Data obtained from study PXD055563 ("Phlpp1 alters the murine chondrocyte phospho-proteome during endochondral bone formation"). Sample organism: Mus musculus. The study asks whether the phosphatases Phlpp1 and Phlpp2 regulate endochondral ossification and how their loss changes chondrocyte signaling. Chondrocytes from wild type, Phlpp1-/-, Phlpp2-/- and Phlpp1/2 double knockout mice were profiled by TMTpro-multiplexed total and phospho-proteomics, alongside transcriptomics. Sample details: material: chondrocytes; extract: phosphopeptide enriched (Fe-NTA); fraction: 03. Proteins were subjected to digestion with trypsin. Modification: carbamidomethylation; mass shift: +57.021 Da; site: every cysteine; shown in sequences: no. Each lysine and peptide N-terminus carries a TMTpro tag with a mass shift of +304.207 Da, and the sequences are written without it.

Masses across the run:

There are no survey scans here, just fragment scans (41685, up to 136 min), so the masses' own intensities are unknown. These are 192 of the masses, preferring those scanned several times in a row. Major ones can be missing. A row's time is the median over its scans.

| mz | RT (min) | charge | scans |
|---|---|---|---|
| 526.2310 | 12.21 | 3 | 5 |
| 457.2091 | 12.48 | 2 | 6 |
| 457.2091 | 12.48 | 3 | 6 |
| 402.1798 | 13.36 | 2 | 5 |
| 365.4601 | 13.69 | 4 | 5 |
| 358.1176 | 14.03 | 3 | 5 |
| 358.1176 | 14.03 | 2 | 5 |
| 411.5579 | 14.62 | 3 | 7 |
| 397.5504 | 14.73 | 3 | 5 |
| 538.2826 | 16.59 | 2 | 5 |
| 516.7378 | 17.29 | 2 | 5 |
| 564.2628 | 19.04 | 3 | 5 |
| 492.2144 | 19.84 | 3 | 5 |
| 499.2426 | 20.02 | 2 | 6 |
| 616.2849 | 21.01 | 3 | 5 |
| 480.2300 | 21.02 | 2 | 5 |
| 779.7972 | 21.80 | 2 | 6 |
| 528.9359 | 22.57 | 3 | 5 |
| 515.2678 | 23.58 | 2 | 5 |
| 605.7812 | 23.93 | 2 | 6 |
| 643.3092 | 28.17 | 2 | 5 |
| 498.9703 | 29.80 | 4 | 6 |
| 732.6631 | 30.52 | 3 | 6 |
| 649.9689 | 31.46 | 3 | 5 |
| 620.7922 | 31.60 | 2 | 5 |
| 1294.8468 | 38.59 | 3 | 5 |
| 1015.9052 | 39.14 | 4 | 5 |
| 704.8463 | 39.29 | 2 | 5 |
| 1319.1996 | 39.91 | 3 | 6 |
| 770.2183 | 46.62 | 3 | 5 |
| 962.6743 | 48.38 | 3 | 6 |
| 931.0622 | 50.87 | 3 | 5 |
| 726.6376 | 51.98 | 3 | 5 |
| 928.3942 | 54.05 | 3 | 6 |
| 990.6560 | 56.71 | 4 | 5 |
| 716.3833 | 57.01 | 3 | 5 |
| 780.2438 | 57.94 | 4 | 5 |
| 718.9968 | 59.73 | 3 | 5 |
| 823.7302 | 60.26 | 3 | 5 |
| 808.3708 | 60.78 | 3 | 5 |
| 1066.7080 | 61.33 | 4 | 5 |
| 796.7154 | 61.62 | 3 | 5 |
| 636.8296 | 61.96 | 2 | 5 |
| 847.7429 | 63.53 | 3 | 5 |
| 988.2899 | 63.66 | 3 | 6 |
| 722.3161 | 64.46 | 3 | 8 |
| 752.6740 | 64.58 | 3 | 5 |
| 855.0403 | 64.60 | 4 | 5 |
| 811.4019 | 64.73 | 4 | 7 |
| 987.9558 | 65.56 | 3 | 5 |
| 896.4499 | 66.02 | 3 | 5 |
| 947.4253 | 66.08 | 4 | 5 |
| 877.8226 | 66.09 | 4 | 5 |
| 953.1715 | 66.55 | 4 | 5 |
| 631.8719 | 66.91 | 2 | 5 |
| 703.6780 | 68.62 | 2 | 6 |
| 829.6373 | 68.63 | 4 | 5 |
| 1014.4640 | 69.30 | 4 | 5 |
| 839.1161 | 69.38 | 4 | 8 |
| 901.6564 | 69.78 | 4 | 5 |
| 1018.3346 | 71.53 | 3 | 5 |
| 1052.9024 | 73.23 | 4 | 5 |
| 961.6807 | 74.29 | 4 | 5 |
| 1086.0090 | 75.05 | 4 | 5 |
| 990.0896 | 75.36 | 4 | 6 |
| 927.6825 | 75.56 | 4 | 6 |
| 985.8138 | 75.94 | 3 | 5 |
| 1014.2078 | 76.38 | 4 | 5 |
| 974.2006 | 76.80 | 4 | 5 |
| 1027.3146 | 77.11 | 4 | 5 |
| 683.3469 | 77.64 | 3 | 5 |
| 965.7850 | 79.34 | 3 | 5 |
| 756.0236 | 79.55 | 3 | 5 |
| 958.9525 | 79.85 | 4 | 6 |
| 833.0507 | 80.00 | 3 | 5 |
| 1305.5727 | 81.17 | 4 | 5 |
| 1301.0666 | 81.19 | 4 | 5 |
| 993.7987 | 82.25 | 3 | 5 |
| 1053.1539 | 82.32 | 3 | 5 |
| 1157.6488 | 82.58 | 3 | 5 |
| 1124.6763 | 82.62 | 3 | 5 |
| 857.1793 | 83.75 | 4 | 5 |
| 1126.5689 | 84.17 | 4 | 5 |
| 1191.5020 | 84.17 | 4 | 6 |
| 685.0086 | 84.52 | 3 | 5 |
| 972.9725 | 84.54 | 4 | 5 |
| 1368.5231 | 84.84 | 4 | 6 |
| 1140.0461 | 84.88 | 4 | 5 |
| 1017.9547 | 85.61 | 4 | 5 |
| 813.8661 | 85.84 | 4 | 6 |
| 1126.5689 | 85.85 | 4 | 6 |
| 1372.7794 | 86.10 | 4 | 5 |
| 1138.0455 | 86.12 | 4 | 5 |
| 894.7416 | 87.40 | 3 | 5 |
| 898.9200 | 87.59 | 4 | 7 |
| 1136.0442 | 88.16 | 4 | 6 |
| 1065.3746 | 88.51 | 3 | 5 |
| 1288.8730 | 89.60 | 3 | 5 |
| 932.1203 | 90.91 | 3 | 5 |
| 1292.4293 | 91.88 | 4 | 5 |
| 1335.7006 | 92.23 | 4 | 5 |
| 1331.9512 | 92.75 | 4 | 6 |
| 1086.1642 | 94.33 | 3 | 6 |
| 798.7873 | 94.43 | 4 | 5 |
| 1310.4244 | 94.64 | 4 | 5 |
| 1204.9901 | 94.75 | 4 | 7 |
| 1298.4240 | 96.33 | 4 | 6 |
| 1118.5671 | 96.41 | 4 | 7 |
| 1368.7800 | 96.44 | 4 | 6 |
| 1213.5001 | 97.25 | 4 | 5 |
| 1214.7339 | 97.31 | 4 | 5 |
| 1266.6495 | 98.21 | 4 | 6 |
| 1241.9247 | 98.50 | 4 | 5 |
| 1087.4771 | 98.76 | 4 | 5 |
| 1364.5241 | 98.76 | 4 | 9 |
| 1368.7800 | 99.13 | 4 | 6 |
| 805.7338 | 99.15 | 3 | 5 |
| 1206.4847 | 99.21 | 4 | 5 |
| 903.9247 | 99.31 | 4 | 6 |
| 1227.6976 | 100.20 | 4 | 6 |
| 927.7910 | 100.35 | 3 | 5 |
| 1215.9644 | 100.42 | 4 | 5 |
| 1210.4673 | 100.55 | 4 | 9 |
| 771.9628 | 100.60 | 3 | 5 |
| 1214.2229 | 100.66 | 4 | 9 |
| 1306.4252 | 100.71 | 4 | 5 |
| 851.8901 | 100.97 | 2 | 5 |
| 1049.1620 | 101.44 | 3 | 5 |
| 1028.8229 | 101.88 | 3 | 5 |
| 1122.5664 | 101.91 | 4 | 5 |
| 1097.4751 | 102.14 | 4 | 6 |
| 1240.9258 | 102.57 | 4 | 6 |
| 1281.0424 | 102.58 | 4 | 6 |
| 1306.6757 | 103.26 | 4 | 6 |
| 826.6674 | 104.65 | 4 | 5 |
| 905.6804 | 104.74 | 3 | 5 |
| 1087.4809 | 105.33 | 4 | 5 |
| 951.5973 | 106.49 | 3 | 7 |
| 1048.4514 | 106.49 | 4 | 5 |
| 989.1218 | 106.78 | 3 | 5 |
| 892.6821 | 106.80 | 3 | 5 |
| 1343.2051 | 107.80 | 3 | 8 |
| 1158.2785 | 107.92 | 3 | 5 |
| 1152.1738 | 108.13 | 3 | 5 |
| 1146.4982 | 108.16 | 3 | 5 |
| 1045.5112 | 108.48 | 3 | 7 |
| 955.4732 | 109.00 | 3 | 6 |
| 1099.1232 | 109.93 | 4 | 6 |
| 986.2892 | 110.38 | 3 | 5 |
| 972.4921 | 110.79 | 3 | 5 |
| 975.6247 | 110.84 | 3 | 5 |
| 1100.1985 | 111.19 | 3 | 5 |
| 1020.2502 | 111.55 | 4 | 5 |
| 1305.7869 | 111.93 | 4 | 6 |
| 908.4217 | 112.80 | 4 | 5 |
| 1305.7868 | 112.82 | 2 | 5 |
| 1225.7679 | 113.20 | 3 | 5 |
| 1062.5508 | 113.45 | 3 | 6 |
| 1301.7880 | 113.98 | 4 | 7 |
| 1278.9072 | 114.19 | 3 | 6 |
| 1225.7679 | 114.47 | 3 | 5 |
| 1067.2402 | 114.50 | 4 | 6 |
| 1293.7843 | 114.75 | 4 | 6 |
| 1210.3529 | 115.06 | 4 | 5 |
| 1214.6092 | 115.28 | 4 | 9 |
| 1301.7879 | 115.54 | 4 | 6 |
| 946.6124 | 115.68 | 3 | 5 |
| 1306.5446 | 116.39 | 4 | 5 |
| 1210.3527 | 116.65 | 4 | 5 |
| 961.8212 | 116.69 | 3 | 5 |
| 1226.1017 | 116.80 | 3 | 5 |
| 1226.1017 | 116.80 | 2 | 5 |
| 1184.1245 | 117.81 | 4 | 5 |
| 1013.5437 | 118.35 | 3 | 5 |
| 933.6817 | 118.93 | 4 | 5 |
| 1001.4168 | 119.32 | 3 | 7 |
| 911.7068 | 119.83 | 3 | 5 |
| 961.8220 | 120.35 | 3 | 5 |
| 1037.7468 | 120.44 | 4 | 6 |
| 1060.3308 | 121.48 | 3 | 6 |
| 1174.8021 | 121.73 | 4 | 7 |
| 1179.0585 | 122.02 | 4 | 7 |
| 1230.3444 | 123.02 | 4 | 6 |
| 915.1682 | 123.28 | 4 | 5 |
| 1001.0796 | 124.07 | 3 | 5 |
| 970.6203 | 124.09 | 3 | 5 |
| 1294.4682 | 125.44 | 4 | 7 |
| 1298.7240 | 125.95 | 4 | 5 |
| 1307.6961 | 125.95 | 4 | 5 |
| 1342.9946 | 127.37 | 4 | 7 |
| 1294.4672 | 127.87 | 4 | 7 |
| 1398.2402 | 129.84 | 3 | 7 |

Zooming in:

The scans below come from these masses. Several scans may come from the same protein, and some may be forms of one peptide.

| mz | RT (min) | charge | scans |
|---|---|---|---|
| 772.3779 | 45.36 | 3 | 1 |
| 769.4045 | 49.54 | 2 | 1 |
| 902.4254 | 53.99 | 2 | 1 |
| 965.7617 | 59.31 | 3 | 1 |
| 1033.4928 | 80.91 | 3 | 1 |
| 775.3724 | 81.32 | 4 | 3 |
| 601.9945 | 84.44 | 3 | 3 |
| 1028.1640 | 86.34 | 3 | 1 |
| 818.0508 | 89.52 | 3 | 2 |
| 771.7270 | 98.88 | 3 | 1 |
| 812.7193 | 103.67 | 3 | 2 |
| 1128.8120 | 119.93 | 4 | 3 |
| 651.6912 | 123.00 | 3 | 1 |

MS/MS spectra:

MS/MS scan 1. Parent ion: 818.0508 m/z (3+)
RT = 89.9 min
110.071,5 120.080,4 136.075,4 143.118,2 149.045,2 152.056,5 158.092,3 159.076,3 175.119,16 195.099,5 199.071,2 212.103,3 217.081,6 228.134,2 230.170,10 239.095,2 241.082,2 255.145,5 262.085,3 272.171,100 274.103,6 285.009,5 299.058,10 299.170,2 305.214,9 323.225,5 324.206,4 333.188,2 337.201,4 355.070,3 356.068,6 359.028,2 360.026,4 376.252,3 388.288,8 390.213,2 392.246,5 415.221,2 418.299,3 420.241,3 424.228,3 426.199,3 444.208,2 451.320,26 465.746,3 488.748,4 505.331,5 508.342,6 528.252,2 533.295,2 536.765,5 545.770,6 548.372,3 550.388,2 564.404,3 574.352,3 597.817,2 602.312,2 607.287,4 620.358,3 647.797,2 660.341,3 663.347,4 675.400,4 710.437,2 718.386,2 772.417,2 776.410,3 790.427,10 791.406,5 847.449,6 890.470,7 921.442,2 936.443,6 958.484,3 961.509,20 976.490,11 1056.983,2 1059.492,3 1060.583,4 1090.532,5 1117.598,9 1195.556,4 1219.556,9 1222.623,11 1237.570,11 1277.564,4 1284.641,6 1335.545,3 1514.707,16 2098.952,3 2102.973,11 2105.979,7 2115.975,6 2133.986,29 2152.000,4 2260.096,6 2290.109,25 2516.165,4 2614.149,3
Candidates, best first:
* SLST(ph)N(deam)GENM(ox)GVAVQYLDPR (confidence 90%)
Assigned peaks:
175.119 y1 +R
272.171 y2 +P
663.347 y5 +YLD
791.406 y6 +Q
890.470 y7 +V
961.509 y8 +A
1060.583 y9 +V
1117.598 y10 +G
392.246 b1 +S
505.331 b2 +L
1335.545 b9
158.092 y1-NH3
255.145 y2-NH3
574.352 b3-H2O
675.400 b4-H3PO4
790.427 b5-H3PO4
847.449 b6-H3PO4
976.490 b7-H3PO4
1090.532 b8-H3PO4
1237.570 b9-H3PO4
228.134 GVA internal
299.170 AVQ internal
136.075 imm(Y)
305.214 whole tag

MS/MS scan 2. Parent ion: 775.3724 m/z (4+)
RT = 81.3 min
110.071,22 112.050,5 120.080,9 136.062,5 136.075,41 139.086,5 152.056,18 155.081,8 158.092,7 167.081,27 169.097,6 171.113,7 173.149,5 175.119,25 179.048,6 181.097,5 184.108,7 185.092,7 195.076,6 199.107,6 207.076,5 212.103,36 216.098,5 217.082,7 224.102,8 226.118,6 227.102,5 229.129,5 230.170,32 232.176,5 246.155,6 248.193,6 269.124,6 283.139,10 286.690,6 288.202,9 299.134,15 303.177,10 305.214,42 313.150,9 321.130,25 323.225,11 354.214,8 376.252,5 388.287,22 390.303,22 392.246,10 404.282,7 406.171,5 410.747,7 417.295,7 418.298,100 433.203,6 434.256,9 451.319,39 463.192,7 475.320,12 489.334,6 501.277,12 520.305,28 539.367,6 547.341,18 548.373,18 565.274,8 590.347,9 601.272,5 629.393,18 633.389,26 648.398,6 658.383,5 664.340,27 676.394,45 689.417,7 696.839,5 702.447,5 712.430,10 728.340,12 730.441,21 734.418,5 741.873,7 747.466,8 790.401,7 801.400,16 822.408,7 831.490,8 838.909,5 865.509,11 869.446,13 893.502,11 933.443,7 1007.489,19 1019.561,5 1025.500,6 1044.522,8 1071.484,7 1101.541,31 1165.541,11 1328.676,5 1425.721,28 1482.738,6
Candidates, best first:
* LPNTYPNS(ph)PSPGPGGLGGSVHYATM(ox)AR (confidence 55%)
* LPNTYPNSPS(ph)PGPGGLGGSVHYATM(ox)AR (confidence 25%)
* LPNTY(ph)PNSPSPGPGGLGGSVHYATM(ox)AR (confidence 5%)
Assigned peaks (best match):
175.119 y1 +R
246.155 y2 +A
565.274 y5 +ATM(ox)
283.139 y5 2+
728.340 y6 +Y
433.203 y7 2+ +H
1165.541 y11
696.839 y14 2+ +GGL
822.408 y17 2+ +PGP
418.298 b1 +L
629.393 b3 +PN
730.441 b4 +T
893.502 b5 +Y
158.092 y1-NH3
229.129 y2-NH3
501.277 y5-CH4SO
664.340 y6-CH4SO
801.400 y7-CH4SO
1044.522 y10-CH4SO
1101.541 y11-CH4SO
1328.676 y14-CH4SO
1425.721 y15-CH4SO
1482.738 y16-CH4SO
790.401 y17-CH4SO 2+
712.430 b4-H2O
390.303 a1
702.447 a4
865.509 a5
212.103 GPG internal
269.124 GPGG internal
313.150 PNT internal
110.071 imm(H)
136.075 imm(Y)
305.214 whole tag

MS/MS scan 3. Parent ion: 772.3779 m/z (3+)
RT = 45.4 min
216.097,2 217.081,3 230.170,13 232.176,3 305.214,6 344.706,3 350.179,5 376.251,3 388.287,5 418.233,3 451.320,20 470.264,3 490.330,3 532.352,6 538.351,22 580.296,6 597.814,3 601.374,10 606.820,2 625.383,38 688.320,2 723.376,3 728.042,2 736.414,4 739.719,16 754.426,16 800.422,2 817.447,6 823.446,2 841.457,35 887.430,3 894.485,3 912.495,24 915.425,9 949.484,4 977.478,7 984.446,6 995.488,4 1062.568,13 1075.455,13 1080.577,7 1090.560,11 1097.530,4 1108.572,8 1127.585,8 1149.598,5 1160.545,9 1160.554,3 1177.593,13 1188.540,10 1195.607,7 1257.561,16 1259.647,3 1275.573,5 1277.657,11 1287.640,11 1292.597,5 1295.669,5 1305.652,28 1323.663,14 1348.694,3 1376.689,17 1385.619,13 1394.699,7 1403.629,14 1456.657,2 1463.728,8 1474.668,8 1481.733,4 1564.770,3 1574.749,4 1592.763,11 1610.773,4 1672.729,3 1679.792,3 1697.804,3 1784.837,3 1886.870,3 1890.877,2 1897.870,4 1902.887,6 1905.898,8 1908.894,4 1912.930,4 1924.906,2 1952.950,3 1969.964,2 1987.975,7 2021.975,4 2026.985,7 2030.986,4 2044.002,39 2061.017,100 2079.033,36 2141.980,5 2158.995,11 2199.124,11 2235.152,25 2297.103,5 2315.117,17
Candidates, best first:
* ARS(ph)SECLSQASESSK (confidence 95%)
* ARSS(ph)ECLSQASESSK (confidence 5%)
Assigned peaks (best match):
451.320 y1 +K
538.351 y2 +S
625.383 y3 +S
754.426 y4 +E
841.457 y5 +S
912.495 y6 +A
1127.585 y8 +SQ
376.251 b1 +A
532.352 b2 +R
350.179 b3 2+ +S(ph)
915.425 b5 +SE
1075.455 b6 +C
1188.540 b7 +L
1275.573 b8 +S
1403.629 b9 +Q
1474.668 b10 +A
736.414 y4-H2O
823.446 y5-H2O
894.485 y6-H2O
601.374 b3-H3PO4
344.706 b4-H3PO4 2+
817.447 b5-H3PO4
977.478 b6-H3PO4
1090.560 b7-H3PO4
1177.593 b8-H3PO4
1257.561 b8-H2O
1305.652 b9-H3PO4
1385.619 b9-H2O
1376.689 b10-H3PO4
1456.657 b10-H2O
1463.728 b11-H3PO4
1592.763 b12-H3PO4
1672.729 b12-H2O
1679.792 b13-H3PO4
887.430 a5
1160.545 a7
739.719 precursor-H3PO4 3+
2315.117 precursor
216.097 SQ internal
217.081 SE internal
305.214 whole tag

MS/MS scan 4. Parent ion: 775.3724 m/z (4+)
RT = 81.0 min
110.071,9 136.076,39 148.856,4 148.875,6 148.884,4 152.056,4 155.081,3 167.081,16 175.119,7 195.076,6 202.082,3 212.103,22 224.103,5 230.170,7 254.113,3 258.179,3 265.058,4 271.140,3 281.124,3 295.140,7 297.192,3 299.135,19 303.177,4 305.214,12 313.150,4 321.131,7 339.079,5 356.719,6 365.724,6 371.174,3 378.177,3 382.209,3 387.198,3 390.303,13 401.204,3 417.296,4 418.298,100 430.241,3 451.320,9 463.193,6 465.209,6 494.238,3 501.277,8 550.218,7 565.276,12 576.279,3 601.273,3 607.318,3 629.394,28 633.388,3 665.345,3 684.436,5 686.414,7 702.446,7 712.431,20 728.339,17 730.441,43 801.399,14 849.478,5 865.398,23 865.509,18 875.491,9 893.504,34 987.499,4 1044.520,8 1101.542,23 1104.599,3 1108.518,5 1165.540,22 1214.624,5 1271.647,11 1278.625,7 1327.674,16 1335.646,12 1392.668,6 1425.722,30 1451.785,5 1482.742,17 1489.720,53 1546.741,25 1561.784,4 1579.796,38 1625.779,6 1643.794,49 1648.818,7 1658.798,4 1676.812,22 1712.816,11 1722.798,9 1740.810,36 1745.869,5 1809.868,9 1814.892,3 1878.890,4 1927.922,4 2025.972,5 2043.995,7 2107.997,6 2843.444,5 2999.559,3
Candidates, best first:
* LPNTYPNSPS(ph)PGPGGLGGSVHYATM(ox)AR (confidence 80%)
* LPNTYPNS(ph)PSPGPGGLGGSVHYATM(ox)AR (confidence 20%)
Assigned peaks (best match):
175.119 y1 +R
494.238 y4 +TM(ox)A
565.276 y5 +A
728.339 y6 +Y
865.398 y7 +H
1108.518 y10 +GSV
1165.540 y11 +G
1278.625 y12 +L
1335.646 y13 +G
1392.668 y14 +G
1489.720 y15 +P
1546.741 y16 +G
1643.794 y17 +P
418.298 b1 +L
629.394 b3 +PN
730.441 b4 +T
893.504 b5 +Y
1104.599 b7 +PN
430.241 y4-CH4SO
501.277 y5-CH4SO
801.399 y7-CH4SO
987.499 y9-CH4SO
1044.520 y10-CH4SO
1101.542 y11-CH4SO
1214.624 y12-CH4SO
1425.722 y15-CH4SO
1482.742 y16-CH4SO
1579.796 y17-CH4SO
1625.779 y17-H2O
1712.816 y18-H3PO4
1809.868 y19-H3PO4
2107.997 y22-H3PO4
712.431 b4-H2O
875.491 b5-H2O
1271.647 b9-NH3
390.303 a1
702.446 a4
865.509 a5
155.081 PG internal
202.082 NS internal
212.103 PN internal
265.058 PS(ph) internal
281.124 PNS-H2O internal
295.140 PNT-H2O internal
299.135 PNS internal
313.150 PNT internal
382.209 PGGLG internal
110.071 imm(H)
136.076 imm(Y)
305.214 whole tag

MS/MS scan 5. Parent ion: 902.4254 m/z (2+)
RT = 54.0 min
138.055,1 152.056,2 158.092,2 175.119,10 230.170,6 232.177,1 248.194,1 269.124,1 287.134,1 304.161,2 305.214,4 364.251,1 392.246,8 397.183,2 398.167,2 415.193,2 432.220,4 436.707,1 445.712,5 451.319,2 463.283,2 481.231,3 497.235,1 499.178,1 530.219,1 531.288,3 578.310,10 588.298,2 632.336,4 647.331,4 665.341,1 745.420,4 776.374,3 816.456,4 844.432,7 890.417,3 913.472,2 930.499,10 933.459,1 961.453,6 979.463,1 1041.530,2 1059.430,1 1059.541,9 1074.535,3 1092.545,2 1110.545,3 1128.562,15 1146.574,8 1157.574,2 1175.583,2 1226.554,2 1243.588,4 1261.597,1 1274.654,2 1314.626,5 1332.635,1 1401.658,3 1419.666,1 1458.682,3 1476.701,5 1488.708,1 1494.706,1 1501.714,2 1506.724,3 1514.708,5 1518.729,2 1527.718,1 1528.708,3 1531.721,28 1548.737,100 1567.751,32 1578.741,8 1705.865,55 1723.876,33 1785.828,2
Candidates, best first:
* SADS(ph)ENALTVQER (confidence 99%)
Assigned peaks:
175.119 y1 +R
304.161 y2 +E
432.220 y3 +Q
531.288 y4 +V
632.336 y5 +T
745.420 y6 +L
816.456 y7 +A
930.499 y8 +N
1059.541 y9 +E
392.246 b1 +S
463.283 b2 +A
578.310 b3 +D
1059.430 b7
158.092 y1-NH3
287.134 y2-NH3
415.193 y3-NH3
913.472 y8-NH3
1041.530 y9-H2O
1128.562 y10-H3PO4
1243.588 y11-H3PO4
1314.626 y12-H3PO4
647.331 b4-H3PO4
776.374 b5-H3PO4
890.417 b6-H3PO4
961.453 b7-H3PO4
1074.535 b8-H3PO4
1175.583 b9-H3PO4
1274.654 b10-H3PO4
364.251 a1
305.214 whole tag

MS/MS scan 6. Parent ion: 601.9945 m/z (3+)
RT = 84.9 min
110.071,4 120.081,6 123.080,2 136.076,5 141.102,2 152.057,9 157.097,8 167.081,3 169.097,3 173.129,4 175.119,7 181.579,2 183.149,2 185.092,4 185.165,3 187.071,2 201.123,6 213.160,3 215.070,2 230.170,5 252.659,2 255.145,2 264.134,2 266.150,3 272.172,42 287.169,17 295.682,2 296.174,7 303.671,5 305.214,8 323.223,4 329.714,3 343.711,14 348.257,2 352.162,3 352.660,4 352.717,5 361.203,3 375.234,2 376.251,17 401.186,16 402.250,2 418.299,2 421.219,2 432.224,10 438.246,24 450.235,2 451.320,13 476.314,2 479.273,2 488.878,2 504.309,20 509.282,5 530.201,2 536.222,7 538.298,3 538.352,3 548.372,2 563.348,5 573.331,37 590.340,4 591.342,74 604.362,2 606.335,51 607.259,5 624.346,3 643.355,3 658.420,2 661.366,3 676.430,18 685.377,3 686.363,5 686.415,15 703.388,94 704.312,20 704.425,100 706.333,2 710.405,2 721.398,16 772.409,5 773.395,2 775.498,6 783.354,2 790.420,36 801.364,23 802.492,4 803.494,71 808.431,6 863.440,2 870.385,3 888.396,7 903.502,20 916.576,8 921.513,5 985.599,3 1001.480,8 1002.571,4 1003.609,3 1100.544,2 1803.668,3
Candidates, best first:
* QASLVFCMFQIR (confidence 80%)
* AQSLVFCMFQIR (confidence 10%)
Assigned peaks (best match):
175.119 y1 +R
1100.544 y8
504.309 b2 +QA
591.342 b3 +S
704.425 b4 +L
803.494 b5 +V
573.331 b3-H2O
686.415 b4-H2O
476.314 a2
563.348 a3
676.430 a4
775.498 a5
120.081 imm(F)
305.214 whole tag

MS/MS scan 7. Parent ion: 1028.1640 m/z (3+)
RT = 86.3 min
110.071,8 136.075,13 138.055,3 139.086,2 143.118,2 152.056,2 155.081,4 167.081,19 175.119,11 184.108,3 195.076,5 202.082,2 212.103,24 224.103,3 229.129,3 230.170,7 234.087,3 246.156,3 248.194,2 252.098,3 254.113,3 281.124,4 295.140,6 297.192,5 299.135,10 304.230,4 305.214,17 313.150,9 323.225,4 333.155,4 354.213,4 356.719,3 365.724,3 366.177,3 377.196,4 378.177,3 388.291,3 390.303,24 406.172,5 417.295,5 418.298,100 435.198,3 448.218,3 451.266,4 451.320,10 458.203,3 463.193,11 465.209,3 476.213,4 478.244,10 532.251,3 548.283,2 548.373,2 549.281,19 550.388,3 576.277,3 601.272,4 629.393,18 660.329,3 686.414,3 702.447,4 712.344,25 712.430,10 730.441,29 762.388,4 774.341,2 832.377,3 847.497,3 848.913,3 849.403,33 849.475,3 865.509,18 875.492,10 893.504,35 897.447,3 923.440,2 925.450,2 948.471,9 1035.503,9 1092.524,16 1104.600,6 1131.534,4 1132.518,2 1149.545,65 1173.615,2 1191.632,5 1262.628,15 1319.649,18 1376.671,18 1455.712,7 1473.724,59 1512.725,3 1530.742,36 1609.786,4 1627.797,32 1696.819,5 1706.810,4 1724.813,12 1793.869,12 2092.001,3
Candidates, best first:
* LPNTYPNSPS(ph)PGPGGLGGSVHYATMAR (confidence 99%)
Assigned peaks:
175.119 y1 +R
246.156 y2 +A
377.196 y3 +M
478.244 y4 +T
549.281 y5 +A
712.344 y6 +Y
849.403 y7 +H
948.471 y8 +V
1035.503 y9 +S
1092.524 y10 +G
1149.545 y11 +G
1262.628 y12 +L
1319.649 y13 +G
660.329 y13 2+
1376.671 y14 +G
1473.724 y15 +P
1530.742 y16 +G
1627.797 y17 +P
418.298 b1 +L
629.393 b3 +PN
730.441 b4 +T
893.504 b5 +Y
1104.600 b7 +PN
1191.632 b8 +S
1706.810 b13
229.129 y2-NH3
532.251 y5-NH3
832.377 y7-NH3
1131.534 y11-H2O
1132.518 y11-NH3
1512.725 y16-H2O
1696.819 y18-H3PO4
848.913 y18-H3PO4 2+
1793.869 y19-H3PO4
897.447 y19-H3PO4 2+
2092.001 y22-H3PO4
712.430 b4-H2O
875.492 b5-H2O
1173.615 b8-H2O
390.303 a1
702.447 a4
865.509 a5
155.081 PG internal
184.108 PN-CO internal
202.082 NS internal
212.103 PN internal
281.124 PNS-H2O internal
295.140 PNT-H2O internal
299.135 PNS internal
313.150 PNT internal
366.177 PGPGG internal
476.213 PNTY internal
110.071 imm(H)
136.075 imm(Y)
305.214 whole tag

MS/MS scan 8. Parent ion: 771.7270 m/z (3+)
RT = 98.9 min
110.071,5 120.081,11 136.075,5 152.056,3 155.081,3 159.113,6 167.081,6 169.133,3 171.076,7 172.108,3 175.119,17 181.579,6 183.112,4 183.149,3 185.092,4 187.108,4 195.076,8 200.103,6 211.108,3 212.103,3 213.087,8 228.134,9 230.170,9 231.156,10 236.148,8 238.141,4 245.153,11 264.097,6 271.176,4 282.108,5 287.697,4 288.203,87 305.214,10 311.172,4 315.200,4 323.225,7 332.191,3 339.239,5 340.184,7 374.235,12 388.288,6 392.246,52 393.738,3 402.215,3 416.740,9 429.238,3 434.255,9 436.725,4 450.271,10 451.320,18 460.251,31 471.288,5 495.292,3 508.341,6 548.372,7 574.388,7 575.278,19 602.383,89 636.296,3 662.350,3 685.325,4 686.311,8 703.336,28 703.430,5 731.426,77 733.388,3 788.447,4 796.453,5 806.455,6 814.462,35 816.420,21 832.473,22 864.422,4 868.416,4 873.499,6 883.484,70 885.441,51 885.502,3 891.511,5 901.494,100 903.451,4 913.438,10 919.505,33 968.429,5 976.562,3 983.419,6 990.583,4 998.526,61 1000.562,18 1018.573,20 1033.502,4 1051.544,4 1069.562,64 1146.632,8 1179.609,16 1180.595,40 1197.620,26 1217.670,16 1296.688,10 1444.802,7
Candidates, best first:
* SPLETSVQAIS(ph)LQDGDLR (confidence 99%)
Assigned peaks:
175.119 y1 +R
288.203 y2 +L
460.251 y4 +GD
575.278 y5 +D
703.336 y6 +Q
816.420 y7 +L
983.419 y8 +S(ph)
392.246 b1 +S
602.383 b3 +PL
731.426 b4 +E
832.473 b5 +T
919.505 b6 +S
1018.573 b7 +V
1146.632 b8 +Q
1217.670 b9 +A
271.176 y2-NH3
685.325 y6-H2O
686.311 y6-NH3
885.441 y8-H3PO4
998.526 y9-H3PO4
1069.562 y10-H3PO4
1197.620 y11-H3PO4
1296.688 y12-H3PO4
471.288 b2-H2O
814.462 b5-H2O
901.494 b6-H2O
1000.562 b7-H2O
574.388 a3
703.430 a4
891.511 a6
990.583 a7
159.113 SV-CO internal
172.108 QA-CO internal
187.108 SV internal
200.103 QA internal
228.134 VQ internal
340.184 PLE internal
305.214 whole tag

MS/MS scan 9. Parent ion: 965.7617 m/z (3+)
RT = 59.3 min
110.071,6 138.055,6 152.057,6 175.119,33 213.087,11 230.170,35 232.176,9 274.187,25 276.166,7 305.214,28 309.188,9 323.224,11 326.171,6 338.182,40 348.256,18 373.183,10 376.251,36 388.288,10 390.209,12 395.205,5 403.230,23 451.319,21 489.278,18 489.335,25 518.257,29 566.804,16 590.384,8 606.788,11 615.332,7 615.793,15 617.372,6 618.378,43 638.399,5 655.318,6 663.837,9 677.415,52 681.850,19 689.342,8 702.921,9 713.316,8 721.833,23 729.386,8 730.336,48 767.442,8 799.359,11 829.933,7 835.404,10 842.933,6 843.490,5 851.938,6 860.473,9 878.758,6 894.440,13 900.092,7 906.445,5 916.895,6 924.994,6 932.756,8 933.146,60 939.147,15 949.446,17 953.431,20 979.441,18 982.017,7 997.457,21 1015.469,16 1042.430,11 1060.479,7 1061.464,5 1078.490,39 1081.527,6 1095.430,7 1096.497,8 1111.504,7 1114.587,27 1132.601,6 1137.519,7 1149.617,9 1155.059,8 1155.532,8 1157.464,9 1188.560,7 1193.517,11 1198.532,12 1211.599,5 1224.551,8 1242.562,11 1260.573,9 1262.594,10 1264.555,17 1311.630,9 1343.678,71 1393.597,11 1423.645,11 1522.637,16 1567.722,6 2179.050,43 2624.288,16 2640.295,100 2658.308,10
Candidates, best first:
* S(ph)RSLSNSNPDISGTPTS(ph)PDDEVR (confidence 55%)
* SRS(ph)LSNSNPDISGTPTS(ph)PDDEVR (confidence 35%)
* SRSLSNS(ph)NPDISGTPTS(ph)PDDEVR (confidence 5%)
Assigned peaks (best match):
175.119 y1 +R
274.187 y2 +V
403.230 y3 +E
518.257 y4 +D
730.336 y6 +PD
1095.430 y9 +PTS(ph)
615.793 b8 2+
721.833 b10 2+ +PD
949.446 b15 2+
713.316 y6-NH3
799.359 y7-H3PO4
997.457 y9-H3PO4
1155.532 y11-H3PO4
1242.562 y12-H3PO4
1567.722 y15-H3PO4
617.372 b3-H3PO4
309.188 b3-H3PO4 2+
1132.601 b8-H3PO4
566.804 b8-H3PO4 2+
606.788 b8-H2O 2+
615.332 b9-H3PO4 2+
655.318 b9-H2O 2+
729.386 b11-H3PO4 2+
851.938 b14-H3PO4 2+
326.171 PDI internal
305.214 whole tag

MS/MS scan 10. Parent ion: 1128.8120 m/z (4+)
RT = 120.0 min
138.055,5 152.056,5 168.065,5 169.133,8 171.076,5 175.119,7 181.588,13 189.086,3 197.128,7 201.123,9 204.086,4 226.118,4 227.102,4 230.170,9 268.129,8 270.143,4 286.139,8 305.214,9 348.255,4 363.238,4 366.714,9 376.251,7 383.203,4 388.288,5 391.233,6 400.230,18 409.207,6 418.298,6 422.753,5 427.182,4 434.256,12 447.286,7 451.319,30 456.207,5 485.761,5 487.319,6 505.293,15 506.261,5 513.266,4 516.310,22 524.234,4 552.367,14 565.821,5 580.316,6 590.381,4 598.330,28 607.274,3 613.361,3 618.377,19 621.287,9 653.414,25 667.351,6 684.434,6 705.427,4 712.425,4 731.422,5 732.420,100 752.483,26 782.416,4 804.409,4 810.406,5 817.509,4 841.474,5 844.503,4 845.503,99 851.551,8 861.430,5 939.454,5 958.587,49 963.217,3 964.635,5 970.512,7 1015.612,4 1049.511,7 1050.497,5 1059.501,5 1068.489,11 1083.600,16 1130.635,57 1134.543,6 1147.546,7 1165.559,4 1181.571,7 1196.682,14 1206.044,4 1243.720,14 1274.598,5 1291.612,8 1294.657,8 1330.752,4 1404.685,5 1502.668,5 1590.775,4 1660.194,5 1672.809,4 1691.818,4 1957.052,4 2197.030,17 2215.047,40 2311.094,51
Candidates, best first:
* EALNIIGDISTSTVSTPVPPPVDDTWLQNTSGHS(ph)PTPQR (confidence 98%)
Assigned peaks:
175.119 y1 +R
400.230 y3 +PQ
598.330 y5 +PT
1502.668 y13
434.256 b1 +E
505.293 b2 +A
618.377 b3 +L
732.420 b4 +N
845.503 b5 +I
958.587 b6 +I
1015.612 b7 +G
1130.635 b8 +D
1243.720 b9 +I
1330.752 b10 +S
383.203 y3-NH3
580.316 y5-H2O
667.351 y6-H3PO4
804.409 y7-H3PO4
861.430 y8-H3PO4
1049.511 y10-H3PO4
1291.612 y12-H3PO4
1404.685 y13-H3PO4
1590.775 y14-H3PO4
1059.501 y19-H3PO4 2+
2215.047 y20-H3PO4
590.381 a3
817.509 a5
169.133 PV-CO internal
171.076 ST-H2O internal
189.086 ST internal
197.128 PV internal
201.123 IS internal
226.118 PQ internal
286.139 IGD internal
391.233 PVPP internal
409.207 PPVD internal
427.182 PVDD internal
506.261 PPPVD internal
524.234 PPVDD internal
621.287 PPPVDD internal
305.214 whole tag

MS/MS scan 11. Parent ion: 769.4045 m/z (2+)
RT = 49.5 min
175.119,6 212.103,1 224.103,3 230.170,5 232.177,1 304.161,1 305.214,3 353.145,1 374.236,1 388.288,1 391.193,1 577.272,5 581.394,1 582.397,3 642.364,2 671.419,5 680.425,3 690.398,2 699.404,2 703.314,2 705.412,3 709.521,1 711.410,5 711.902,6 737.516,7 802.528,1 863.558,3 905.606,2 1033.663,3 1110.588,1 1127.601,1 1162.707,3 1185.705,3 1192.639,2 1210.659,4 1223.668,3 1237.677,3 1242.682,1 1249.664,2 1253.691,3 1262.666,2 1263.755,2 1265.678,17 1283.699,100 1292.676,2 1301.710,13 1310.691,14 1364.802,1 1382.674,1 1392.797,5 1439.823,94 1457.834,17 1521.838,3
Candidates, best first:
* KGS(ph)WSER (confidence 90%)
Assigned peaks:
175.119 y1 +R
304.161 y2 +E
391.193 y3 +S
577.272 y4 +W
737.516 b1 +K
703.314 y6-H3PO4
863.558 b3-H3PO4
709.521 a1
305.214 whole tag

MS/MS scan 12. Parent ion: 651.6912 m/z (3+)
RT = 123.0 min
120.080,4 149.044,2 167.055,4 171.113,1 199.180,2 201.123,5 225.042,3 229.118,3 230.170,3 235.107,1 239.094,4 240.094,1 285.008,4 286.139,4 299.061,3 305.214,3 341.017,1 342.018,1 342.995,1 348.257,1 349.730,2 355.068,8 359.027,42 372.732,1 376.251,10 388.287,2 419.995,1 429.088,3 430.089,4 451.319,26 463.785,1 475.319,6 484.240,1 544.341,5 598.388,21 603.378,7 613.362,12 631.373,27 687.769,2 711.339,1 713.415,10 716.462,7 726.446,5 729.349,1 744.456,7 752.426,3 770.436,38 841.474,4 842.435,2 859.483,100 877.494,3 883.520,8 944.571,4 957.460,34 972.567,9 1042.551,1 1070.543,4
Candidates, best first:
* AVS(ph)SLDILGDFK (confidence 85%)
* AVSS(ph)LDILGDFK (confidence 10%)
Assigned peaks (best match):
451.319 y1 +K
598.388 y2 +F
713.415 y3 +D
770.436 y4 +G
883.520 y5 +L
376.251 b1 +A
475.319 b2 +V
729.349 b4 +S(ph)S
842.435 b5 +L
957.460 b6 +D
1070.543 b7 +I
752.426 y4-H2O
544.341 b3-H3PO4
631.373 b4-H3PO4
711.339 b4-H2O
744.456 b5-H3PO4
859.483 b6-H3PO4
972.567 b7-H3PO4
348.257 a1
1042.551 a7
171.113 LG internal
201.123 SL internal
229.118 LD internal
286.139 LGD internal
120.080 imm(F)
305.214 whole tag

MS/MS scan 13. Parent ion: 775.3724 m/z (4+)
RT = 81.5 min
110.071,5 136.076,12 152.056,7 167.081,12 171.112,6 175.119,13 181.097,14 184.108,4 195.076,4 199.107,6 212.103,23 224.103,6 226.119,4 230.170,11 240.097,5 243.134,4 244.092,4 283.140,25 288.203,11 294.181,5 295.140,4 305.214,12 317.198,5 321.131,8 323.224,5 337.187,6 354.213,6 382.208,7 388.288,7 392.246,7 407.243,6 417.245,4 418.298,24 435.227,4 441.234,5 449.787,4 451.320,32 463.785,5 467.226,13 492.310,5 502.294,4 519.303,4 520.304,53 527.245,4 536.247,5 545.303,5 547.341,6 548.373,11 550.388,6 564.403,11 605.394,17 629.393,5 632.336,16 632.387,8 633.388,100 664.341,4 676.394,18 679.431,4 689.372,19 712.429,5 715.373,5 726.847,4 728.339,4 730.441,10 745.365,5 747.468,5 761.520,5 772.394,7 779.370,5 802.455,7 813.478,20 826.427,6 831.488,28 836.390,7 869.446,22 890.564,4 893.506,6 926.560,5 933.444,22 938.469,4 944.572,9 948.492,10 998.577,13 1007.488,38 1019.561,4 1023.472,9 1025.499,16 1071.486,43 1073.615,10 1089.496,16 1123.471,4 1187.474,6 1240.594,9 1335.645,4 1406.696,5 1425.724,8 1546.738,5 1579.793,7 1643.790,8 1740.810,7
Compared with scan 7, the neutral mass is about 15.99 Da heavier. Recurring here: that scan's b1, b3, b4, b5 and y1. Shifted by that mass: scan 7's y6 to 728.339, y13 to 1335.645, y16 to 1546.738, y17 to 1643.790.
Candidates, best first:
* LPNTYPNS(ph)PSPGPGGLGGSVHYATM(ox)AR (confidence 55%)
* LPNTYPNSPS(ph)PGPGGLGGSVHYATM(ox)AR (confidence 25%)
* LPNTY(ph)PNSPSPGPGGLGGSVHYATM(ox)AR (confidence 5%)
Assigned peaks (best match):
175.119 y1 +R
283.140 y5 2+
728.339 y6 +Y
1335.645 y13
745.365 y15 2+ +PG
1546.738 y16 +G
1643.790 y17 +P
418.298 b1 +L
629.393 b3 +PN
730.441 b4 +T
893.506 b5 +Y
664.341 y6-CH4SO
1425.724 y15-CH4SO
1579.793 y17-CH4SO
712.429 b4-H2O
110.071 imm(H)
136.076 imm(Y)
305.214 whole tag

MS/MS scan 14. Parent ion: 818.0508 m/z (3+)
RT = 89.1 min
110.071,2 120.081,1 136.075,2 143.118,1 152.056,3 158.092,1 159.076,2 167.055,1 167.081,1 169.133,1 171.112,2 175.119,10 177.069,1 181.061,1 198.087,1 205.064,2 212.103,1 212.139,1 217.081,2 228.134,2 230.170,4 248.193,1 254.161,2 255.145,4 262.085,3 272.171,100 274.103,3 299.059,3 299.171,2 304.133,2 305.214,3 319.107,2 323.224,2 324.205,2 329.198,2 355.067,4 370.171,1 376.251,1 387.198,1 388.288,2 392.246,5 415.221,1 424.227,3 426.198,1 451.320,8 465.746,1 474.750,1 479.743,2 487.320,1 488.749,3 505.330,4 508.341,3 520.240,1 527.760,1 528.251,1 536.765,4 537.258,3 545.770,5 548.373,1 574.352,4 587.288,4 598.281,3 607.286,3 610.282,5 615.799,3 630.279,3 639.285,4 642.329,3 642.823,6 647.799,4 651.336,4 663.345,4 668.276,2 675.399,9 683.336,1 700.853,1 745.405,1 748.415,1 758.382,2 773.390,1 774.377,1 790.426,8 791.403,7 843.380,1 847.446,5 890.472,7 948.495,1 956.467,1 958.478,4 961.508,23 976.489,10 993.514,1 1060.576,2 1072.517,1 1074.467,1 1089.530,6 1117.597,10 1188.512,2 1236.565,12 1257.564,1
Same precursor as scan 1. A modification may sit on another residue here, which would move the fragments between the two sites. The peaks in common include that scan's y1, y2, y5, y6, y7, y8, y9 and y10.
Candidates, best first:
* SLS(ph)TN(deam)GENM(ox)GVAVQYLDPR (confidence 90%)
Assigned peaks:
175.119 y1 +R
272.171 y2 +P
387.198 y3 +D
663.345 y5 +YL
791.403 y6 +Q
890.472 y7 +V
961.508 y8 +A
1060.576 y9 +V
1117.597 y10 +G
392.246 b1 +S
505.330 b2 +L
1074.467 b7
1188.512 b8 +N
158.092 y1-NH3
254.161 y2-H2O
255.145 y2-NH3
370.171 y3-NH3
774.377 y6-NH3
487.320 b2-H2O
574.352 b3-H3PO4
675.399 b4-H3PO4
790.426 b5-H3PO4
847.446 b6-H3PO4
976.489 b7-H3PO4
143.118 VA-CO internal
171.112 VA internal
177.069 M(ox)G-CO internal
205.064 M(ox)G internal
217.081 TN(deam) internal
228.134 VQ internal
262.085 NM(ox) internal
274.103 TN(deam)G internal
299.171 AVQ internal
304.133 M(ox)GV internal
319.107 NM(ox)G internal
520.240 QYLD internal
136.075 imm(Y)
305.214 whole tag

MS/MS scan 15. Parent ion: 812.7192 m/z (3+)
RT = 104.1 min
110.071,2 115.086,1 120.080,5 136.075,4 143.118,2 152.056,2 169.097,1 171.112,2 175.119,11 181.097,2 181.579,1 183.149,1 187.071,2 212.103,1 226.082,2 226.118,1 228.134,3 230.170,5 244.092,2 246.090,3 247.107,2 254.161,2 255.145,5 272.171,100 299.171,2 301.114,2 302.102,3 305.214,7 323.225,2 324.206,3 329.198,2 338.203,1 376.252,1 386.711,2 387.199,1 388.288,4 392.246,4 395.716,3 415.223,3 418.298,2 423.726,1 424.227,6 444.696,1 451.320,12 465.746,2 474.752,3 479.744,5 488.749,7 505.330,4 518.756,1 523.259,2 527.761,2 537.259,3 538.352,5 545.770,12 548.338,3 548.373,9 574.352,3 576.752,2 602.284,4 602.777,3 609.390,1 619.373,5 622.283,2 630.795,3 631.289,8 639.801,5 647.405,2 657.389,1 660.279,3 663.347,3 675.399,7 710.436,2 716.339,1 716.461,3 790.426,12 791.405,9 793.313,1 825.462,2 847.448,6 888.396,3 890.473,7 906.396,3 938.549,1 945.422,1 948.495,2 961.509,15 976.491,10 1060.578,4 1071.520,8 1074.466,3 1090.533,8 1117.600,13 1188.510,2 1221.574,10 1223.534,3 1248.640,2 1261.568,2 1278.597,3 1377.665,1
Compared with scan 1, the neutral mass is about 15.99 Da lighter. Recurring here: scan 1's y1, y2, y5, y6, y7, y8, y9 and y10.
Candidates, best first:
* SLS(ph)TN(deam)GENMGVAVQYLDPR (confidence 90%)
Assigned peaks:
175.119 y1 +R
272.171 y2 +P
387.199 y3 +D
663.347 y5 +YL
791.405 y6 +Q
890.473 y7 +V
961.509 y8 +A
1060.578 y9 +V
1117.600 y10 +G
1248.640 y11 +M
392.246 b1 +S
505.330 b2 +L
888.396 b5 +S(ph)TN(deam)
945.422 b6 +G
1074.466 b7 +E
1188.510 b8 +N
254.161 y2-H2O
255.145 y2-NH3
574.352 b3-H3PO4
675.399 b4-H3PO4
790.426 b5-H3PO4
847.448 b6-H3PO4
976.491 b7-H3PO4
1090.533 b8-H3PO4
1221.574 b9-H3PO4
1278.597 b10-H3PO4
1377.665 b11-H3PO4
143.118 VA-CO internal
171.112 VA internal
187.071 GE internal
226.082 EN-H2O internal
228.134 VQ internal
244.092 EN internal
246.090 NM internal
299.171 AVQ internal
301.114 GEN internal
136.075 imm(Y)
305.214 whole tag

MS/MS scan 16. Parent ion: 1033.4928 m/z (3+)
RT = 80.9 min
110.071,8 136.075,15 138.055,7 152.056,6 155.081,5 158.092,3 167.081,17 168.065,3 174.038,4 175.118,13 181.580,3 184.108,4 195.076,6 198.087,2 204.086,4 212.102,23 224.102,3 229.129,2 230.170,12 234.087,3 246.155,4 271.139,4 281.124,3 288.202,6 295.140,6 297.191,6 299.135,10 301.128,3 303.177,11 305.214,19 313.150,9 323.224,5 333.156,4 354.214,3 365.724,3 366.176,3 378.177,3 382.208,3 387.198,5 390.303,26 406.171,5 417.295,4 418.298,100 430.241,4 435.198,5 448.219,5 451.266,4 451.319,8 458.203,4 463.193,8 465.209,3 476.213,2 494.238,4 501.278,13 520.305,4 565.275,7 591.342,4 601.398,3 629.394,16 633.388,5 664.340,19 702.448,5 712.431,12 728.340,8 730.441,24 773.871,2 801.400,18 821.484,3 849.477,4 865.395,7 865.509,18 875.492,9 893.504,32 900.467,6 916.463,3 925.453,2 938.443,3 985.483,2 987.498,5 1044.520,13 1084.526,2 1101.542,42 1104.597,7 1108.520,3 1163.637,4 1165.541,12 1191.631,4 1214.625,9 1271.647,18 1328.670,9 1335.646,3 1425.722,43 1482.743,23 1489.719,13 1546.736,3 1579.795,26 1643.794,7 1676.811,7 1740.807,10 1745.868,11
Relative to scan 7, the neutral mass is about 15.99 Da heavier. Recurring here: that scan's b1, b3, b4, b5, b7, b8, y1 and y2. Moved by the same mass: scan 7's y4 to 494.238, y5 to 565.275, y6 to 728.340, y7 to 865.395, y10 to 1108.520.
Candidates, best first:
* LPNTYPNSPS(ph)PGPGGLGGSVHYATM(ox)AR (confidence 90%)
* LPNTYPNS(ph)PSPGPGGLGGSVHYATM(ox)AR (confidence 5%)
Assigned peaks (best match):
175.118 y1 +R
246.155 y2 +A
494.238 y4 +TM(ox)
565.275 y5 +A
728.340 y6 +Y
865.395 y7 +H
1108.520 y10 +GSV
1165.541 y11 +G
1335.646 y13 +GL
1489.719 y15 +PG
1546.736 y16 +G
773.871 y16 2+
1643.794 y17 +P
418.298 b1 +L
629.394 b3 +PN
730.441 b4 +T
893.504 b5 +Y
1104.597 b7 +PN
1191.631 b8 +S
158.092 y1-NH3
229.129 y2-NH3
430.241 y4-CH4SO
501.278 y5-CH4SO
664.340 y6-CH4SO
801.400 y7-CH4SO
900.467 y8-CH4SO
987.498 y9-CH4SO
1044.520 y10-CH4SO
1101.542 y11-CH4SO
1214.625 y12-CH4SO
1328.670 y14-CH4SO
1425.722 y15-CH4SO
1482.743 y16-CH4SO
1579.795 y17-CH4SO
712.431 b4-H2O
875.492 b5-H2O
1271.647 b9-NH3
390.303 a1
601.398 a3
702.448 a4
865.509 a5
1163.637 a8
212.102 GPG internal
281.124 PNS-H2O internal
295.140 PNT-H2O internal
299.135 PNS internal
313.150 PNT internal
366.176 PGPGG internal
382.208 PGGLG internal
476.213 PNTY internal
110.071 imm(H)
136.075 imm(Y)
305.214 whole tag

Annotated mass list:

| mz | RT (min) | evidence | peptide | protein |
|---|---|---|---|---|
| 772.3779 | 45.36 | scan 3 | ARS(ph)SECLSQASESSK (site uncertain) | Shroom4 |
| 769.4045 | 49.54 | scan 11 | KGS(ph)WSER | Dock7 |
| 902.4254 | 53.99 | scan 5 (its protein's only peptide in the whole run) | SADS(ph)ENALTVQER | Map3k3 (rests on one peptide) |
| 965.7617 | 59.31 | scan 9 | S(ph)RSLSNSNPDISGTPTS(ph)PDDEVR (site uncertain) | Dock7 |
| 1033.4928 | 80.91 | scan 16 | LPNTYPNSPS(ph)PGPGGLGGSVHYATM(ox)AR (site uncertain) | Dock7 |
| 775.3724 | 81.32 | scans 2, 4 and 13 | LPNTYPNSPS(ph)PGPGGLGGSVHYATM(ox)AR (site uncertain) | Dock7 |
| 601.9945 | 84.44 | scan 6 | QASLVFCMFQIR (uncertain) | Slc19a1, if the peptide is right |
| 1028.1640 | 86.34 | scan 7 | LPNTYPNSPS(ph)PGPGGLGGSVHYATMAR | Dock7 |
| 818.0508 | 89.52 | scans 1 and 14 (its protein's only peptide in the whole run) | SLS(ph)TN(deam)GENM(ox)GVAVQYLDPR | Map3k3 (rests on one peptide) |
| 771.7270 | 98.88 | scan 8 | SPLETSVQAIS(ph)LQDGDLR | Slc19a1 |
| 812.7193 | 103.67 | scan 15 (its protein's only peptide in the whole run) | SLS(ph)TN(deam)GENMGVAVQYLDPR | Map3k3 (rests on one peptide) |
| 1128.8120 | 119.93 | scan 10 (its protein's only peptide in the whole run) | EALNIIGDISTSTVSTPVPPPVDDTWLQNTSGHS(ph)PTPQR | Dnm2 (rests on one peptide) |
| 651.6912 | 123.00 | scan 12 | AVS(ph)SLDILGDFK (site uncertain) | Shroom4 |

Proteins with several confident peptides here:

- Scans 1, 5, 14 and 15: 2 peptides of Mitogen-activated protein kinase kinase kinase 3 (Map3k3, Q61084). These scans cover residues 314-332 and 337-349 of its 626 residues.
- Scans 2, 4, 7, 9, 11, 13 and 16: 3 peptides of Dedicator of cytokinesis protein 7 (Dock7, Q8R1A4). These scans cover residues 430-436, 855-881 and 894-916 of its 2130 residues.
- Scans 3 and 12: 2 peptides of Protein Shroom4 (Shroom4, Q1W617). These scans cover residues 655-669 and 1008-1019 of its 1475 residues.